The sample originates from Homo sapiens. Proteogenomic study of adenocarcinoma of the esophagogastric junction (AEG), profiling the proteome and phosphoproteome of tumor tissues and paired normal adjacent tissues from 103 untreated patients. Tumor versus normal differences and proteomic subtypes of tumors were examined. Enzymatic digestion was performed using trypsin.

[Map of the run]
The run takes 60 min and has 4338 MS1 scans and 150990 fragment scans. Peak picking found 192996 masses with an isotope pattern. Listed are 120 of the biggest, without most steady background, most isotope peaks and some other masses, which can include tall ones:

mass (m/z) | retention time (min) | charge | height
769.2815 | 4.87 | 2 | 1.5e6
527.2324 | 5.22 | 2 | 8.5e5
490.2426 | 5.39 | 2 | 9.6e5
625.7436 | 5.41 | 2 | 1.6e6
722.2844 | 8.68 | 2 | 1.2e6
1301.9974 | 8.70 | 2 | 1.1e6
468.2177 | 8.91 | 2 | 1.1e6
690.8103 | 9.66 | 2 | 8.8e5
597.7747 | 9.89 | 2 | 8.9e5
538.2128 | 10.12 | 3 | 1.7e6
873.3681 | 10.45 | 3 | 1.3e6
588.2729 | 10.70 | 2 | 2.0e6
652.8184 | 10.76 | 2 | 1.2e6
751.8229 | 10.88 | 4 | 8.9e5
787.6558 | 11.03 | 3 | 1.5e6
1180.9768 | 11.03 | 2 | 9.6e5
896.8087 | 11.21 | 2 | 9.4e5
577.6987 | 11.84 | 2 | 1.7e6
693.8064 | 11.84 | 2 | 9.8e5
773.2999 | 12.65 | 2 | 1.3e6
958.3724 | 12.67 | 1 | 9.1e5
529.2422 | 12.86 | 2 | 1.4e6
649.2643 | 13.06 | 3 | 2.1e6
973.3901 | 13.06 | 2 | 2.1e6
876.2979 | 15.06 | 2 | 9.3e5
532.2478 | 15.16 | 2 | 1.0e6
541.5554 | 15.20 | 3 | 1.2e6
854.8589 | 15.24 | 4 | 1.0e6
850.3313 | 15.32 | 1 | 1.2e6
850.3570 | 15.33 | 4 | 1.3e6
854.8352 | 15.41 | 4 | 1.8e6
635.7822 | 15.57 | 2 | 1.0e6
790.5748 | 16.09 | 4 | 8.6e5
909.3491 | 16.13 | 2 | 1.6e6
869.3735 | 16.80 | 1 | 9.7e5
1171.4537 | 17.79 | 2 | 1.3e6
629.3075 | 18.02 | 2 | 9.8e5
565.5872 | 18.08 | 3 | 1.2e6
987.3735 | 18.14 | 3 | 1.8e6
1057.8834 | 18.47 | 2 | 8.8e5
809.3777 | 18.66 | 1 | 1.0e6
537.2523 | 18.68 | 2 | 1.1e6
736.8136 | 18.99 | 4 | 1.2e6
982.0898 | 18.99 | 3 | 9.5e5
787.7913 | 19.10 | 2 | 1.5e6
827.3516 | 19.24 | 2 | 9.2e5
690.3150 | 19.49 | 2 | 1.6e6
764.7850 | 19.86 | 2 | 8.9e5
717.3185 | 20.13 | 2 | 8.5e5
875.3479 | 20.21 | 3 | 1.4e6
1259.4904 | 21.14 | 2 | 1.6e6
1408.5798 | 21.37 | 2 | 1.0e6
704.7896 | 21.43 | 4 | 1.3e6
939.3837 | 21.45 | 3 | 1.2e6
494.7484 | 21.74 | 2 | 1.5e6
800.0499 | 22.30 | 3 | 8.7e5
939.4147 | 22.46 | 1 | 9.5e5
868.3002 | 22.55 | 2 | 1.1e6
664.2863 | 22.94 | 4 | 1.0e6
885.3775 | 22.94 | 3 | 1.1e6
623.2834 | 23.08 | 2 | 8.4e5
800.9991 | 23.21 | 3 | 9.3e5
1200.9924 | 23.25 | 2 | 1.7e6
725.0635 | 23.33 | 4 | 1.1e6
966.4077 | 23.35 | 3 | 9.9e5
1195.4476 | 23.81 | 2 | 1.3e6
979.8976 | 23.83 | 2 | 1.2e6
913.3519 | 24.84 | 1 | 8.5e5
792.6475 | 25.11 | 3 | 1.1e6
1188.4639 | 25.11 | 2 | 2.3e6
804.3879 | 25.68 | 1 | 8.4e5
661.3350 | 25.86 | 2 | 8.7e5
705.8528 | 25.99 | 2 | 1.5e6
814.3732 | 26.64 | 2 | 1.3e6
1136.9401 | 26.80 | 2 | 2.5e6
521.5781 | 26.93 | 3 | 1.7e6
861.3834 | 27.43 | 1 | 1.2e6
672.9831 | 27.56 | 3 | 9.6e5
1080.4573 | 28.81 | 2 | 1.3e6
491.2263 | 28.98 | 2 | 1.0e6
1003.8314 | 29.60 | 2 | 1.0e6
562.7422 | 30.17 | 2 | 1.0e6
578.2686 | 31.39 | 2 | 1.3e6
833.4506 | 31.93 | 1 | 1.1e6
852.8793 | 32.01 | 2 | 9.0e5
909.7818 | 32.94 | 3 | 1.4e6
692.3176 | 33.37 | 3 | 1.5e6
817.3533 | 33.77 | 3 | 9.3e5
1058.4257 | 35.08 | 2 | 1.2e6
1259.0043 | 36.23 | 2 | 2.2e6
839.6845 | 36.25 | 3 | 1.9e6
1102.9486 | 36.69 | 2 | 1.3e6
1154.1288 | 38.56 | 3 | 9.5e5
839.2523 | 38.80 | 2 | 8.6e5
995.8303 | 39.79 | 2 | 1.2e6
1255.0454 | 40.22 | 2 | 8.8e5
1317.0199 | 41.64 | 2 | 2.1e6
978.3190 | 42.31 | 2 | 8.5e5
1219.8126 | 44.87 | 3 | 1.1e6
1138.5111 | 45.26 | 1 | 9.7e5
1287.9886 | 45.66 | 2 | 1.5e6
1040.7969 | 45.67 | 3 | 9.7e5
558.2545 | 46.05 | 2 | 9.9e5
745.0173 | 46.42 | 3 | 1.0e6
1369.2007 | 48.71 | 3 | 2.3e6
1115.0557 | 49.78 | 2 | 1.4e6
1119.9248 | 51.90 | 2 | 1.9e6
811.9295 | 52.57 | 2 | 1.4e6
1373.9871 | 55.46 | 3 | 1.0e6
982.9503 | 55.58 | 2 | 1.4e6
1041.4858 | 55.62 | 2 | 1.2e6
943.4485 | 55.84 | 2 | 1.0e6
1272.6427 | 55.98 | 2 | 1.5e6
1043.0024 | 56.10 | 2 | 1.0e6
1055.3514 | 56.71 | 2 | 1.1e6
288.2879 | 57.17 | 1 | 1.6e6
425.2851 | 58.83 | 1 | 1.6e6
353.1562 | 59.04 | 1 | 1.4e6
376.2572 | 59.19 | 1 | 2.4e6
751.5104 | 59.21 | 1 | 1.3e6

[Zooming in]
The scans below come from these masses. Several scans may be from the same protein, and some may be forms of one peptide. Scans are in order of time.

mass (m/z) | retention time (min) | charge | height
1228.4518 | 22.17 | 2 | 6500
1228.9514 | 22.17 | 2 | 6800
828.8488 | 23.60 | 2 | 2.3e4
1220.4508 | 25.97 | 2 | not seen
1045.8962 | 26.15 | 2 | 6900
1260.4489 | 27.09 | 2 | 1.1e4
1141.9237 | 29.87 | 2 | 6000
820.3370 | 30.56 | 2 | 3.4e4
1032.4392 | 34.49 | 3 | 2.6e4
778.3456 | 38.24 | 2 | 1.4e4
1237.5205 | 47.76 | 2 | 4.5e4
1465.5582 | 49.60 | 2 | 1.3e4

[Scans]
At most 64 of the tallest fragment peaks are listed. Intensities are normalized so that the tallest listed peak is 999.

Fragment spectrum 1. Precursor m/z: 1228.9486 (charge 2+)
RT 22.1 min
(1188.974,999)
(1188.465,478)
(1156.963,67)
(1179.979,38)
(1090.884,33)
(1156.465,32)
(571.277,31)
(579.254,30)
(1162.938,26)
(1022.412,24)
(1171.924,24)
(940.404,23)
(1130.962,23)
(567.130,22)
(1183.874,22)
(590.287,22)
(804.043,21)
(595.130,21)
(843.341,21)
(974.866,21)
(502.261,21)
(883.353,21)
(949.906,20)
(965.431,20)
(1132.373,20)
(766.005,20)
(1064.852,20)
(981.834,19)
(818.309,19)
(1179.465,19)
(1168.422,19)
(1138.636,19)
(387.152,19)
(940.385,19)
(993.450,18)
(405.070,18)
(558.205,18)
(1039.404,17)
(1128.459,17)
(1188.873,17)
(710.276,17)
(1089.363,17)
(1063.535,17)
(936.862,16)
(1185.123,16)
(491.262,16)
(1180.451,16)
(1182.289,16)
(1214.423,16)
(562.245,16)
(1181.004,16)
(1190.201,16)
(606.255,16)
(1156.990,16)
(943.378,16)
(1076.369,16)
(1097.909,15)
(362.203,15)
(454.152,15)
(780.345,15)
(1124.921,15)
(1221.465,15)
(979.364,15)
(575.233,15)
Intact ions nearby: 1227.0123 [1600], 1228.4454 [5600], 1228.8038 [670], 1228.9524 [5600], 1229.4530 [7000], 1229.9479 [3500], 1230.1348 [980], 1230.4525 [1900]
Candidate peptides:
#1 LRGEDDY[Phospho]NM[Oxidation]DENEAESETDK via the M+1 peak, probability 0.55
#2 LRGEDDY[Phospho]N[Deamidated]M[Oxidation]DENEAESETDK, probability 0.15
#3 something unlisted, probability 0.30
A deamidated peptide is hard to tell from a heavier isotope of the unmodified one.
Peak assignments (first sequence): b5 (571.28), y5 (579.25), y9 (1022.41), b18-NH3++ (1089.36), precursor-H3PO4++ (1179.47)

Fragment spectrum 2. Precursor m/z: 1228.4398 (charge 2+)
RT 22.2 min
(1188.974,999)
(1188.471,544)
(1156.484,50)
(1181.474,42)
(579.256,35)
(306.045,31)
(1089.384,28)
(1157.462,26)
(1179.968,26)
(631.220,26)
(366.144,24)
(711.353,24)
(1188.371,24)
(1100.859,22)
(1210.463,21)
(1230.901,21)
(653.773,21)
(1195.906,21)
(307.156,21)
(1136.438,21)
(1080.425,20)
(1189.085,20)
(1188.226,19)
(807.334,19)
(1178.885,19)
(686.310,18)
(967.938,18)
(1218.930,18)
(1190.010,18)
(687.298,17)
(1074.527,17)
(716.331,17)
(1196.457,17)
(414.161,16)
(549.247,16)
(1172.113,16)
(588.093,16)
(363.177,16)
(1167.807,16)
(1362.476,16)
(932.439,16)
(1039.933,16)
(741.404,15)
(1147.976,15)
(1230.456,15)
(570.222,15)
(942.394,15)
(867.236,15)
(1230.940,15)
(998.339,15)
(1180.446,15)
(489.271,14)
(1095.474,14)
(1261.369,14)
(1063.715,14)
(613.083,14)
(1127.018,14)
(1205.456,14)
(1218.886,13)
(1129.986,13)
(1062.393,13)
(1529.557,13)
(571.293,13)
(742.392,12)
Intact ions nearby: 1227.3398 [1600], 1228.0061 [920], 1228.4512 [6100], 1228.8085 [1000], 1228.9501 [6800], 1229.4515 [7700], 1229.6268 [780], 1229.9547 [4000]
Candidate peptides:
#1 LRGEDDY[Phospho]NM[Oxidation]DENEAESETDK, probability 0.35
#2 LRGEDDYNM[Oxidation]DENEAES[Phospho]ETDK, probability 0.15
#3 LRGEDDYNM[Oxidation]DENEAESET[Phospho]DK, probability 0.05
#4 something unlisted, probability 0.45
The fragments leave the site open.
Peak assignments (first sequence): b5 (571.29), y5 (579.26), b6 (686.31), b18-NH3++ (1089.38), precursor-CH4SO++ (1196.46)

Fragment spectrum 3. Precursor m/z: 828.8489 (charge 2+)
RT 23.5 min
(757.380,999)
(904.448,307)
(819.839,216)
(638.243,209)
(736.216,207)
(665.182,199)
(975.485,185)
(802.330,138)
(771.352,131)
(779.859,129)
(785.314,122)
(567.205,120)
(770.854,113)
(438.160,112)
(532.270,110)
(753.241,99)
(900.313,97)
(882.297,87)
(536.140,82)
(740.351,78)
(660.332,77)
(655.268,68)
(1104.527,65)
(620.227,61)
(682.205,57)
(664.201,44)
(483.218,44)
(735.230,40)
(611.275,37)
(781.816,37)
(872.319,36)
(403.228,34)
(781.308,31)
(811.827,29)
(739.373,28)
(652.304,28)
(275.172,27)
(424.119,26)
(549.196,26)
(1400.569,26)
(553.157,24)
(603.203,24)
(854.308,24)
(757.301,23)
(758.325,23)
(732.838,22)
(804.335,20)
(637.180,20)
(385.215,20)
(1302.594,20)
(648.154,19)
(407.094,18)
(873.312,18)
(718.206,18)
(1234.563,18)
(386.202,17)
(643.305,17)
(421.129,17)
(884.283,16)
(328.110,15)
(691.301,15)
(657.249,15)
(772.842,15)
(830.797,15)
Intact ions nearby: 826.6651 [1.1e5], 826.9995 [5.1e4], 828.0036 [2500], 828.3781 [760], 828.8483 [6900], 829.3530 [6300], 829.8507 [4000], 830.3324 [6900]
Candidate peptides:
#1 QQS[Phospho]EEAFPQEQQK, probability 0.99
Peak assignments: y2 (275.17), y3-H2O (385.22), y3-NH3 (386.20), y3 (403.23), b3-NH3 (407.09), b3 (424.12), internal PQEQ (483.22), y4 (532.27), b4-NH3 (536.14), internal PQEQQ (611.28), y5-NH3 (643.31), b6-H3PO4 (655.27), y5 (660.33), b5-H2O (664.20), b5-NH3 (665.18), b5 (682.21), b6-H2O (735.23), b6-NH3 (736.22), y6-H2O (739.37), y6-NH3 (740.35), b6 (753.24), y6 (757.38), precursor-H3PO4++ (779.86), b7-H3PO4 (802.33), precursor-H2O++ (819.84), a7 (872.32), b7-H2O (882.30), b7 (900.31), y7 (904.45), y8 (975.49), y9 (1104.53), y11-H3PO4 (1302.59), y11 (1400.57)

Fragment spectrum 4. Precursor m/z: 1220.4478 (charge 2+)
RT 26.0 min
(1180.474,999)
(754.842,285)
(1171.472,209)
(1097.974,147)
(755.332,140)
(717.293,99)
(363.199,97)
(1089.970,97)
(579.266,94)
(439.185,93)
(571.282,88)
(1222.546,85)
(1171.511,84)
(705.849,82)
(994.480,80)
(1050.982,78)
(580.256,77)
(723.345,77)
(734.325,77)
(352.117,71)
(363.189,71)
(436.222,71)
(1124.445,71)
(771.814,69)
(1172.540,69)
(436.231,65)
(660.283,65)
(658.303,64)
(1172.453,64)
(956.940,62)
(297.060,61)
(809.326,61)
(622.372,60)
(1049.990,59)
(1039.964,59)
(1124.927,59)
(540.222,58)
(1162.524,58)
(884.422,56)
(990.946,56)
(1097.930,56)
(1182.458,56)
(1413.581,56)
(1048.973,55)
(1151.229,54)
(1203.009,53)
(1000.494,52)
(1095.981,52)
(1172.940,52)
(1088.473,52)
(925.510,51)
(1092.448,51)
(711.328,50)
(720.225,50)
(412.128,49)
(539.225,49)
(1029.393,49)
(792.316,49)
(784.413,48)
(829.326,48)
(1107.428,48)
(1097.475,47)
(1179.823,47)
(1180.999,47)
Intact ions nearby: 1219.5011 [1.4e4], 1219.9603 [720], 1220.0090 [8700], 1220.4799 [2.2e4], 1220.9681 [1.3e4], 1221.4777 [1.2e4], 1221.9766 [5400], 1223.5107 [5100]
Candidate peptides:
#1 LRGEDDY[Phospho]NMDENEAESETDK, probability 0.50
#2 LRGEDDYNMDENEAES[Phospho]ETDK, probability 0.10
#3 something unlisted, probability 0.40
The fragments leave the site open.
Peak assignments (first sequence): y3 (363.19), b5 (571.28), y5 (579.27), precursor-H3PO4++ (1171.47)

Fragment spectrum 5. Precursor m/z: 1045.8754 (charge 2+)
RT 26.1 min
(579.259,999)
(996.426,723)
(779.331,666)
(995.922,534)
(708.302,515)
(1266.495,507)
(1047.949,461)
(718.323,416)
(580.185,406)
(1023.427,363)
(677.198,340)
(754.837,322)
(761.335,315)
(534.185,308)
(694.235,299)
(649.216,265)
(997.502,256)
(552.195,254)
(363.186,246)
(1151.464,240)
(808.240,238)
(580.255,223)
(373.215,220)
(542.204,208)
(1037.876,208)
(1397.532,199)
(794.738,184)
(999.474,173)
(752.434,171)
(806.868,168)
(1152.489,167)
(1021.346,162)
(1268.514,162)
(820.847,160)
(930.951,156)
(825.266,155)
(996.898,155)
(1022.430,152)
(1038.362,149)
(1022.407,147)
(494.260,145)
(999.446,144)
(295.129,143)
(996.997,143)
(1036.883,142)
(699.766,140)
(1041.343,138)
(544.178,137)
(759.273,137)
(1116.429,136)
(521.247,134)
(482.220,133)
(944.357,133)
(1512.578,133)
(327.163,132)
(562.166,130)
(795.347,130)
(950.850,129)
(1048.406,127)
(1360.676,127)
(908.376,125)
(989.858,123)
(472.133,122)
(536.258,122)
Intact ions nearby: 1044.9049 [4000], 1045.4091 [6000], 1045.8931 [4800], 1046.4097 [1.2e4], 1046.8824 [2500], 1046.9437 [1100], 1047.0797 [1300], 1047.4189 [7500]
Candidate peptides:
#1 GEDDYNMDENEAESETDK, probability 0.99
Peak assignments: y3 (363.19), a5 (552.20), y5 (579.26), b5 (580.19), b6-NH3 (677.20), b6 (694.24), y6 (708.30), y7-H2O (761.34), y7 (779.33), b7-NH3 (808.24), b7 (825.27), y8 (908.38), y9 (1022.43), precursor-H2O++ (1036.88), y10 (1151.46), y11 (1266.50), y12 (1397.53)

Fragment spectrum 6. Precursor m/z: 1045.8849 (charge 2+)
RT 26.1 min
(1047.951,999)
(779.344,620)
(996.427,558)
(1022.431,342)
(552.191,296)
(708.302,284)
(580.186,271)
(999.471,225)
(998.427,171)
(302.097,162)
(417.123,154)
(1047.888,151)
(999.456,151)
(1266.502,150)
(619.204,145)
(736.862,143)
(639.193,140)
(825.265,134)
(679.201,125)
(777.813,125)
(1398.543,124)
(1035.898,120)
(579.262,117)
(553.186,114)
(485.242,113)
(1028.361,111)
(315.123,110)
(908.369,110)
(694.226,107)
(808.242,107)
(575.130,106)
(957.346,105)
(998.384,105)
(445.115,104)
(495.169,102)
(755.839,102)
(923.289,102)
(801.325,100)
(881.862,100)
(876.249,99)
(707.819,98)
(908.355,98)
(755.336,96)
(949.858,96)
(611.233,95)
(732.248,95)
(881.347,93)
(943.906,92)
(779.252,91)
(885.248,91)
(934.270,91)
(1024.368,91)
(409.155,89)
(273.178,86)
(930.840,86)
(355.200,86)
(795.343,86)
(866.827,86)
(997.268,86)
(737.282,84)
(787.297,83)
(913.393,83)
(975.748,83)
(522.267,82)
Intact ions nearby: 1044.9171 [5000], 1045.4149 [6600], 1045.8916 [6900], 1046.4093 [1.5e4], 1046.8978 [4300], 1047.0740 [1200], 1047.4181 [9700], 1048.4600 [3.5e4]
Same precursor as scan 5 and at about the same time. Recurring here: that scan's b6, b7, y5, y6, y7, y8, y9 and y11.
Candidate peptides:
#1 GEDDYNMDENEAESETDK, probability 0.99
Peak assignments: b3 (302.10), internal YNM (409.16), b4 (417.12), a5 (552.19), y5 (579.26), b5 (580.19), b6 (694.23), y6 (708.30), y7 (779.34), b7-NH3 (808.24), b7 (825.27), y8 (908.37), b8-NH3 (923.29), y9 (1022.43), y11 (1266.50)

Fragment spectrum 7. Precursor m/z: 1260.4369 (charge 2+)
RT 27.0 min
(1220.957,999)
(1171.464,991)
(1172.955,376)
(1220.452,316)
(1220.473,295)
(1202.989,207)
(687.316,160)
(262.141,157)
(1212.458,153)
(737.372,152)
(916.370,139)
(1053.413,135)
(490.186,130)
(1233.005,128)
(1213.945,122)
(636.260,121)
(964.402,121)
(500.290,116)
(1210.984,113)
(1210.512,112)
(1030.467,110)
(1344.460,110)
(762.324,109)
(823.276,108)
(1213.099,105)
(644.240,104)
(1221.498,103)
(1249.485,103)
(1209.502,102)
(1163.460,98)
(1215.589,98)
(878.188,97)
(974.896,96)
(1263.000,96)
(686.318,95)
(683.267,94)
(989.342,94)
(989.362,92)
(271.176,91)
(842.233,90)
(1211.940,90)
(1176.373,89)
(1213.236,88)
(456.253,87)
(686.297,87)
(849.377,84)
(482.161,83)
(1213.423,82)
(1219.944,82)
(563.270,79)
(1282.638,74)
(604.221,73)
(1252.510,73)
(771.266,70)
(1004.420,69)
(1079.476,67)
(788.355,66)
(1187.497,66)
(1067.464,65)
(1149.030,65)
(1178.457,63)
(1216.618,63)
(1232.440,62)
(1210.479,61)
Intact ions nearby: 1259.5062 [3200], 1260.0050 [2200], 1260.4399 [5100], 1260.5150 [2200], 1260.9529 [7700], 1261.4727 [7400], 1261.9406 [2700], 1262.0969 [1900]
Candidate peptides:
#1 LRGEDDYNMDENEAES[Phospho]ET[Phospho]DK, probability 0.90
Peak assignments: y2 (262.14), b4 (456.25), b6 (686.32), b7 (849.38), b10 (1209.50), b10 13C (1210.51), y10-H3PO4 (1213.42)

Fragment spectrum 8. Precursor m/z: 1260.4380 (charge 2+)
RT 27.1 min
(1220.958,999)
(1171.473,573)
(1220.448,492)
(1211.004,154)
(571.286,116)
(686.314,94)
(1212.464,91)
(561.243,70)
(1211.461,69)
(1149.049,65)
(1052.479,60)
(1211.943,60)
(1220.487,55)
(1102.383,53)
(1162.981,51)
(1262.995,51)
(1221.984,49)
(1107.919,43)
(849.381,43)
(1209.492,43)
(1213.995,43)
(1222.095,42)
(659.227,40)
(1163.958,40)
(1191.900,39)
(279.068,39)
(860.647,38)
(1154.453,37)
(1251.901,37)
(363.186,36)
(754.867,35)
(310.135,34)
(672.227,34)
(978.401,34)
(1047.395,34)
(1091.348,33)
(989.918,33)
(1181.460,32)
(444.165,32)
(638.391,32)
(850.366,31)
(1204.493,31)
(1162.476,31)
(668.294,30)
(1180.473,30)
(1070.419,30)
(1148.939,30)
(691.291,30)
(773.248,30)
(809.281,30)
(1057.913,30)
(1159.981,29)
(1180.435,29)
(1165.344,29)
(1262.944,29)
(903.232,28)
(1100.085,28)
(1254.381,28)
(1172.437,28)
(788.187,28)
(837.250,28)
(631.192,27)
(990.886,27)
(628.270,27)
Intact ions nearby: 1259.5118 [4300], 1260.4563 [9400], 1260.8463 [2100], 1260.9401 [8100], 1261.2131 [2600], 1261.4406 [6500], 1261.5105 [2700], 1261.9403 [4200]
Candidate peptides:
#1 LRGEDDY[Phospho]NMDENEAES[Phospho]ETDK, probability 0.65
#2 LRGEDDYNMDENEAES[Phospho]ET[Phospho]DK, probability 0.20
#3 something unlisted, probability 0.15
The fragments leave the site open.
Peak assignments (first sequence): y3 (363.19), y5-H3PO4 (561.24), b5 (571.29), y5 (659.23), b6-H2O (668.29), b6 (686.31), y9 (1102.38), precursor-H3PO4++ (1211.46)

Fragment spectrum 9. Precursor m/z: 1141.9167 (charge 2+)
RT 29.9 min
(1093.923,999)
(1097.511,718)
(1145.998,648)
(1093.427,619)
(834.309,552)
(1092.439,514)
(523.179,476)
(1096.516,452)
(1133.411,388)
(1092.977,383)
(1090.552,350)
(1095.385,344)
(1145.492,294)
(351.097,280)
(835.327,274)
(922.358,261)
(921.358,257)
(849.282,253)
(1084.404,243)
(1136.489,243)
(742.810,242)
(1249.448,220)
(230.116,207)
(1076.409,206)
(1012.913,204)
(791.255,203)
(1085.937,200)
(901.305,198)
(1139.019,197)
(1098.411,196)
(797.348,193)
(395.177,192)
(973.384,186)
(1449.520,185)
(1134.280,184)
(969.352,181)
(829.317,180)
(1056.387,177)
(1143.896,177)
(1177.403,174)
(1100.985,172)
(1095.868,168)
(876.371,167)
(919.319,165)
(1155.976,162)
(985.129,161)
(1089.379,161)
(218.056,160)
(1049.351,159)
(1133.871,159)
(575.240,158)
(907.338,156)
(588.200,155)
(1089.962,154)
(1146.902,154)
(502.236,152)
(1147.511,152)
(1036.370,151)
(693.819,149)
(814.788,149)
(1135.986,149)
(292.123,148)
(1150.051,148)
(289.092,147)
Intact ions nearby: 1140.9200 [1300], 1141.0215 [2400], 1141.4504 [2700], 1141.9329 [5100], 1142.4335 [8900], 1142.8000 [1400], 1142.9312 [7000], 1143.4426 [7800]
Candidate peptides:
#1 AGEPNS[Phospho]PDAEEANSPDVTAGC[Carbamidomethyl]D, probability 0.50
#2 something unlisted, probability 0.50
Peak assignments: a3 (230.12), y3 (351.10), y5 (523.18), b9-H2O (901.31), b9 (919.32), y9 (921.36), y9 13C (922.36), precursor-NH3++ (1133.41), b11 (1177.40), b14 (1449.52)

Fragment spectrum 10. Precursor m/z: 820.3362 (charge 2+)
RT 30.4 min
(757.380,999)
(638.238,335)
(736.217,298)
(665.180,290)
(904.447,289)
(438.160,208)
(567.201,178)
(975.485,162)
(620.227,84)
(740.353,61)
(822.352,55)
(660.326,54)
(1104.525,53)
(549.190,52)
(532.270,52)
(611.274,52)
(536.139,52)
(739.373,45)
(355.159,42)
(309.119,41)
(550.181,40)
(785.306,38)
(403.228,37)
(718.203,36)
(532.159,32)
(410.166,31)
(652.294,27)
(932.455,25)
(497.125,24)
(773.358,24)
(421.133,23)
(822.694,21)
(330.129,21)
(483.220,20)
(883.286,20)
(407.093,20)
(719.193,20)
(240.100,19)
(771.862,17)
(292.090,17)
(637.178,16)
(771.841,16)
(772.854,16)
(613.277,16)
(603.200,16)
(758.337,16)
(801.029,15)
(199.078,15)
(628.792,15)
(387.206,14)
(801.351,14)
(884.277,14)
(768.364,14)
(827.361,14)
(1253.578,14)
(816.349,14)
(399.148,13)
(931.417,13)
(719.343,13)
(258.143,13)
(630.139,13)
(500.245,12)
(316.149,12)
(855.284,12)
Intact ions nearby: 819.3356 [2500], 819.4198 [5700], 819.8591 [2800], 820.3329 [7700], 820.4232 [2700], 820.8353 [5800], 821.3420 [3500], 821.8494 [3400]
Compared with scan 3, this peptide measures about 17.03 Da lighter. Shared peaks include scan 3's y3, y4, y5, y6, y7, y8 and y9. Shifted by that mass: scan 3's b3 to 407.09, b5 to 665.18, b6 to 736.22, b7 to 883.29.
Candidate peptides:
#1 [Gln->pyro-Glu]-QQS[Phospho]EEAFPQEQQK, probability 0.99
Peak assignments: b2 (240.10), y2-NH3 (258.14), b3-H3PO4 (309.12), internal EEA (330.13), internal PQE (355.16), y3 (403.23), b3 (407.09), b4-H3PO4 (438.16), internal PQEQ (483.22), internal S[Phospho]EEA (497.13), y4 (532.27), b4 (536.14), b5-H3PO4 (567.20), internal PQEQQ (611.27), b6-H3PO4 (638.24), y5 (660.33), b5 (665.18), b6-H2O (718.20), b6-NH3 (719.19), b6 (736.22), y6-H2O (739.37), y6-NH3 (740.35), y6 (757.38), b7-H3PO4 (785.31), a7 (855.28), b7 (883.29), y7 (904.45), y8 (975.49), y9 (1104.53)

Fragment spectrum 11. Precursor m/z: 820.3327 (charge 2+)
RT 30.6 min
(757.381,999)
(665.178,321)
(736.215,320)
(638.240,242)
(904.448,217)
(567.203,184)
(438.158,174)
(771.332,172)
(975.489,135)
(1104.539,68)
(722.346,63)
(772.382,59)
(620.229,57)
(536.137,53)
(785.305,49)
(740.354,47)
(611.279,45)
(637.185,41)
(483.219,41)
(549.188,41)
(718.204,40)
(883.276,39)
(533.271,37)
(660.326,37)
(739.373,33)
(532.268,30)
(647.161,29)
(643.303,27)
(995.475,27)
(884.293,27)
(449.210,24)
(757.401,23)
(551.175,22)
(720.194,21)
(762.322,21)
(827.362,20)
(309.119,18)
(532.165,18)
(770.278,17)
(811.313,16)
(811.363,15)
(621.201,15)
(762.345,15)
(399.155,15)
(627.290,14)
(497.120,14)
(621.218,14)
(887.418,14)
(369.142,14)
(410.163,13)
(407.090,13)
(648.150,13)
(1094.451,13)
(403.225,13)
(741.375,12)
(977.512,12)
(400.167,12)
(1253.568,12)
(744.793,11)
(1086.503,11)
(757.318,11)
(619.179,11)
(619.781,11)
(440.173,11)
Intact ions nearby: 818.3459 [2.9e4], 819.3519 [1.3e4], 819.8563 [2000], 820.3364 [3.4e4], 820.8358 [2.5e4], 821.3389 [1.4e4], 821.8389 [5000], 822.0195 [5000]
The same precursor as scan 10 and at about the same time. Recurring here: that scan's b7, y3, y4, y5, y6, y7, y8 and y9.
Candidate peptides:
#1 [Gln->pyro-Glu]-QQS[Phospho]EEAFPQEQQK, probability 0.99
Peak assignments: b3-H3PO4 (309.12), y3 (403.23), b3 (407.09), b4-H3PO4 (438.16), internal PQEQ (483.22), y4 (532.27), b4 (536.14), b5-H3PO4 (567.20), internal PQEQQ (611.28), a5 (637.19), b6-H3PO4 (638.24), y5-NH3 (643.30), b5-H2O (647.16), b5-NH3 (648.15), y5 (660.33), b5 (665.18), b6-H2O (718.20), b6 (736.22), y6-H2O (739.37), y6-NH3 (740.35), y6 (757.38), precursor-H3PO4++ (771.33), b7-H3PO4 (785.31), b7 (883.28), y7-NH3 (887.42), y7 (904.45), y8 (975.49), y9-H2O (1086.50), y9 (1104.54)

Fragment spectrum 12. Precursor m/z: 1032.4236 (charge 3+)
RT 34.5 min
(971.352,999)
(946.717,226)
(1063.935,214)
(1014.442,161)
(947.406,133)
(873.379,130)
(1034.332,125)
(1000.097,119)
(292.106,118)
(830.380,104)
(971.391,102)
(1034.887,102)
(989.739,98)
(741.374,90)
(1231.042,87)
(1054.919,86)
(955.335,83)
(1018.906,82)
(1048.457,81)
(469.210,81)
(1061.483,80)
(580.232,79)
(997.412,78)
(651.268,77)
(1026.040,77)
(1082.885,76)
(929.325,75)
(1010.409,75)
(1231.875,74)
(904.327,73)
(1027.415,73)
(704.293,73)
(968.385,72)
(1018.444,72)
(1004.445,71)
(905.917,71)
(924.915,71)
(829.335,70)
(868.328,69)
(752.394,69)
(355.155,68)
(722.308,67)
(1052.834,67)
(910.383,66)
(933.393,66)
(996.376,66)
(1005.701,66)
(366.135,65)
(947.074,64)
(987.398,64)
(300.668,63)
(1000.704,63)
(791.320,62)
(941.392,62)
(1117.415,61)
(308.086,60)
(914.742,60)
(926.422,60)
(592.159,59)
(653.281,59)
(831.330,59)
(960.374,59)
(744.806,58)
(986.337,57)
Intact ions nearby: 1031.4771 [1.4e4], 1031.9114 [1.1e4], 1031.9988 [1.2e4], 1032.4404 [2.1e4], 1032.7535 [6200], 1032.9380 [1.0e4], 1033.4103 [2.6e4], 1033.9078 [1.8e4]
Candidate peptides:
#1 AGEPNSPDAEEANS[Phospho]PDVTAGC[Carbamidomethyl]DPAGVHPPR via the M+1 peak, probability 0.30
#2 AGEPNSPDAEEANSPDVT[Phospho]AGC[Carbamidomethyl]DPAGVHPPR via the M+1 peak, probability 0.15
#3 something unlisted, probability 0.55
The fragments leave the site open.
Peak assignments (first sequence): b4 (355.16), b7 (653.28), b10 (968.39), y20-H2O++ (1054.92), y20++ (1063.94)

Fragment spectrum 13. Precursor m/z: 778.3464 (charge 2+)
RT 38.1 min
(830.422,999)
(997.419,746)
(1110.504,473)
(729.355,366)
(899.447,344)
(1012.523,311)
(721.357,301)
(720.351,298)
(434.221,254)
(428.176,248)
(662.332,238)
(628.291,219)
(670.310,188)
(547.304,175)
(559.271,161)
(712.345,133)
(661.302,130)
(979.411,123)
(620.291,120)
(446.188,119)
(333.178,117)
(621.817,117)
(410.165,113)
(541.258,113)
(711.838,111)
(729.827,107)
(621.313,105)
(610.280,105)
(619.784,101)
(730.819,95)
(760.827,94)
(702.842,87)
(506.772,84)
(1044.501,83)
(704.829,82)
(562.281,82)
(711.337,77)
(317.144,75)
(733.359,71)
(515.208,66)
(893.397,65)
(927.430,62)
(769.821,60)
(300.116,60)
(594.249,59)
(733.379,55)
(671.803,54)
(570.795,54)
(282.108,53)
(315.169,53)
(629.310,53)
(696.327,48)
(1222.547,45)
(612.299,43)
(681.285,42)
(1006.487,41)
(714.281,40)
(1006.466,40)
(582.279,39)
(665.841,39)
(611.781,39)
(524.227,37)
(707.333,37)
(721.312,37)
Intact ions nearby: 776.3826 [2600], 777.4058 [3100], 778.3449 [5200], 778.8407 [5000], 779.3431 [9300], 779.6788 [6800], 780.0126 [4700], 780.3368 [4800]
Candidate peptides:
#1 ESTQLS[Phospho]PADLTEGK, probability 0.99
Peak assignments: b3-H2O (300.12), y3-H2O (315.17), internal STQ (317.14), y3 (333.18), b4-H2O (428.18), y4 (434.22), b4 (446.19), y10-H3PO4++ (506.77), b5-H2O (541.26), y5 (547.30), b5 (559.27), y11-H3PO4++ (570.80), y11++ (619.78), y11++ 13C (620.29), y12-H3PO4++ (621.31), y12-H3PO4++ 13C (621.82), b6-H3PO4 (628.29), y12-H2O++ (661.30), y6 (662.33), y12++ (670.31), y13-H2O++ (704.83), precursor-H3PO4++ (729.36), y7 (733.38), precursor-NH3++ (769.82), y8 (830.42), y9-H3PO4 (899.45), y9-H2O (979.41), y9 (997.42), y10-H3PO4 (1012.52), y10 (1110.50)

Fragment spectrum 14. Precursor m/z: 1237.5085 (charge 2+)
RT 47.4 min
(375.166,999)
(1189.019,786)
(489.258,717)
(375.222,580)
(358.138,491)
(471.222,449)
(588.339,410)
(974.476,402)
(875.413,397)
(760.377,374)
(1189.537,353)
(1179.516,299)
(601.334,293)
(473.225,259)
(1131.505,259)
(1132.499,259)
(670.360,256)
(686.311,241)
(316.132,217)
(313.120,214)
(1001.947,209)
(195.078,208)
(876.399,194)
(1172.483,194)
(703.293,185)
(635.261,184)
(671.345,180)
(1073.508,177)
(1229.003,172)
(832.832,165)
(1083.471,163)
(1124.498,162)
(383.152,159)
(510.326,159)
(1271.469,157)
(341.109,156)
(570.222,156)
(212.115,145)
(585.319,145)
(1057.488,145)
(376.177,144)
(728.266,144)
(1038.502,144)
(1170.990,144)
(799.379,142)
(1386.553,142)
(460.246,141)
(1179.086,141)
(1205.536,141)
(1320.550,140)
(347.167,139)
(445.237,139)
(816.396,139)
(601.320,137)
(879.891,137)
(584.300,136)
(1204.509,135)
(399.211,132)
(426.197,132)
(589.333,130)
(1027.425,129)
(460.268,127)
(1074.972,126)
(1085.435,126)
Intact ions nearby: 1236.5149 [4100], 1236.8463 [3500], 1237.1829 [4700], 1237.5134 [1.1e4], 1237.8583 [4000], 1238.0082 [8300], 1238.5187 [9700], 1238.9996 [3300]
Candidate peptides:
#1 NPYLLS[Phospho]EEEDDDVDGDVNVEK, probability 0.99
Peak assignments: b2-NH3 (195.08), a3 (347.17), b3-NH3 (358.14), b3 (375.17), y3 (375.22), b4-NH3 (471.22), y4 (489.26), b5-NH3 (584.30), y5 (588.34), b5 (601.33), b6-H3PO4 (670.36), y7 (760.38), y8 (875.41), y9 (974.48), b9-H3PO4 (1057.49), y20-H3PO4++ (1131.51), y11 (1204.51), precursor-NH3++ (1229.00)

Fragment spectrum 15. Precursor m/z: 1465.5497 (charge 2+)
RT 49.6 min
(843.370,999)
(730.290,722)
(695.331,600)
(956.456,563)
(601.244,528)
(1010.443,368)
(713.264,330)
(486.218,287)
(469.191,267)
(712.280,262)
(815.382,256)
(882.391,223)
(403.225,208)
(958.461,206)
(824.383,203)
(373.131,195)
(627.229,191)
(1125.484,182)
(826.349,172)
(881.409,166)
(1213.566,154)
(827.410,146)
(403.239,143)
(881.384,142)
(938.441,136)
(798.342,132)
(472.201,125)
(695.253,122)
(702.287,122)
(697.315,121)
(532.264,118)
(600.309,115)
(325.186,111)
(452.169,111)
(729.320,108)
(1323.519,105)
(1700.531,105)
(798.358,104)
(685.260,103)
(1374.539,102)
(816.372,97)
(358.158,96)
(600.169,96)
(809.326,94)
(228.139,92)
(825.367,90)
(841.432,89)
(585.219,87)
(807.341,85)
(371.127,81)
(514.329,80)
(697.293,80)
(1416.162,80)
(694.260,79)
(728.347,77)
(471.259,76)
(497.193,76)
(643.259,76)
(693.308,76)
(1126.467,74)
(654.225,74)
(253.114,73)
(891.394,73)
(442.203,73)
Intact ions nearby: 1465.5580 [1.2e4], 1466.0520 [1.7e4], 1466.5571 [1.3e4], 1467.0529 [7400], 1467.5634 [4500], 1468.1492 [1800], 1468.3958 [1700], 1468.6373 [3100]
Candidate peptides:
#1 DELNEELIQEES[Phospho]S[Phospho]EDEGEYEEVR, probability 0.99
Peak assignments: b3 (358.16), y3 (403.23), b4 (472.20), internal ELNE (486.22), y4 (532.26), b5 (601.24), y5 (695.33), b6-H2O (712.28), b6-NH3 (713.26), b6 (730.29), y6-NH3 (807.34), a7 (815.38), y6 (824.38), b7-H2O (825.37), b7-NH3 (826.35), b7 (843.37), y7 (881.41), b8-H2O (938.44), b8 (956.46), y8 (1010.44), y9 (1125.48), b10 (1213.57), y11-H3PO4 (1323.52), y13-NH3 (1700.53)

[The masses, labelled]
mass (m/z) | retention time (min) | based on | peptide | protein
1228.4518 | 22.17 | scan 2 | LRGEDDY[Phospho]NM[Oxidation]DENEAESETDK (only a guess) | GOLM1, if the peptide is right
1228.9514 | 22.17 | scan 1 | LRGEDDY[Phospho]NM[Oxidation]DENEAESETDK via the M+1 peak (uncertain) | GOLM1, if the peptide is right
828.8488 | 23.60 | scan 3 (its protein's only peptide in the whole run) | QQS[Phospho]EEAFPQEQQK | GLCE (rests on one peptide)
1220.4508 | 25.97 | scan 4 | LRGEDDY[Phospho]NMDENEAESETDK (uncertain) | GOLM1, if the peptide is right
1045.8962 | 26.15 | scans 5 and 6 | GEDDYNMDENEAESETDK | GOLM1
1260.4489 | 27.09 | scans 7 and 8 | LRGEDDYNMDENEAES[Phospho]ET[Phospho]DK | GOLM1
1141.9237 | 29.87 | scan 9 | AGEPNS[Phospho]PDAEEANSPDVTAGC[Carbamidomethyl]D (only a guess) | NSUN2, if the peptide is right
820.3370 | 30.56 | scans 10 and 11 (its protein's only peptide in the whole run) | [Gln->pyro-Glu]-QQS[Phospho]EEAFPQEQQK | GLCE (rests on one peptide)
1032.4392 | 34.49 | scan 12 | AGEPNSPDAEEANS[Phospho]PDVTAGC[Carbamidomethyl]DPAGVHPPR via the M+1 peak (only a guess) | NSUN2, if the peptide is right
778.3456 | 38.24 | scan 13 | ESTQLS[Phospho]PADLTEGK | NSUN2
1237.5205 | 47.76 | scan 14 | NPYLLS[Phospho]EEEDDDVDGDVNVEK | NEMF
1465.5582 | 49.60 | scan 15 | DELNEELIQEES[Phospho]S[Phospho]EDEGEYEEVR | NEMF

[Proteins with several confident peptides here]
- Scans 5, 6, 7 and 8: 2 peptides of Golgi membrane protein 1 (GOLM1, Q8NBJ4). These scans cover residues 345-364 of its 401 residues. Scans 1, 2 and 4 may belong here too.
- Scans 14 and 15: 2 peptides of Ribosome quality control complex subunit NEMF (NEMF, O60524). These scans cover residues 412-432 and 736-758 of its 1076 residues.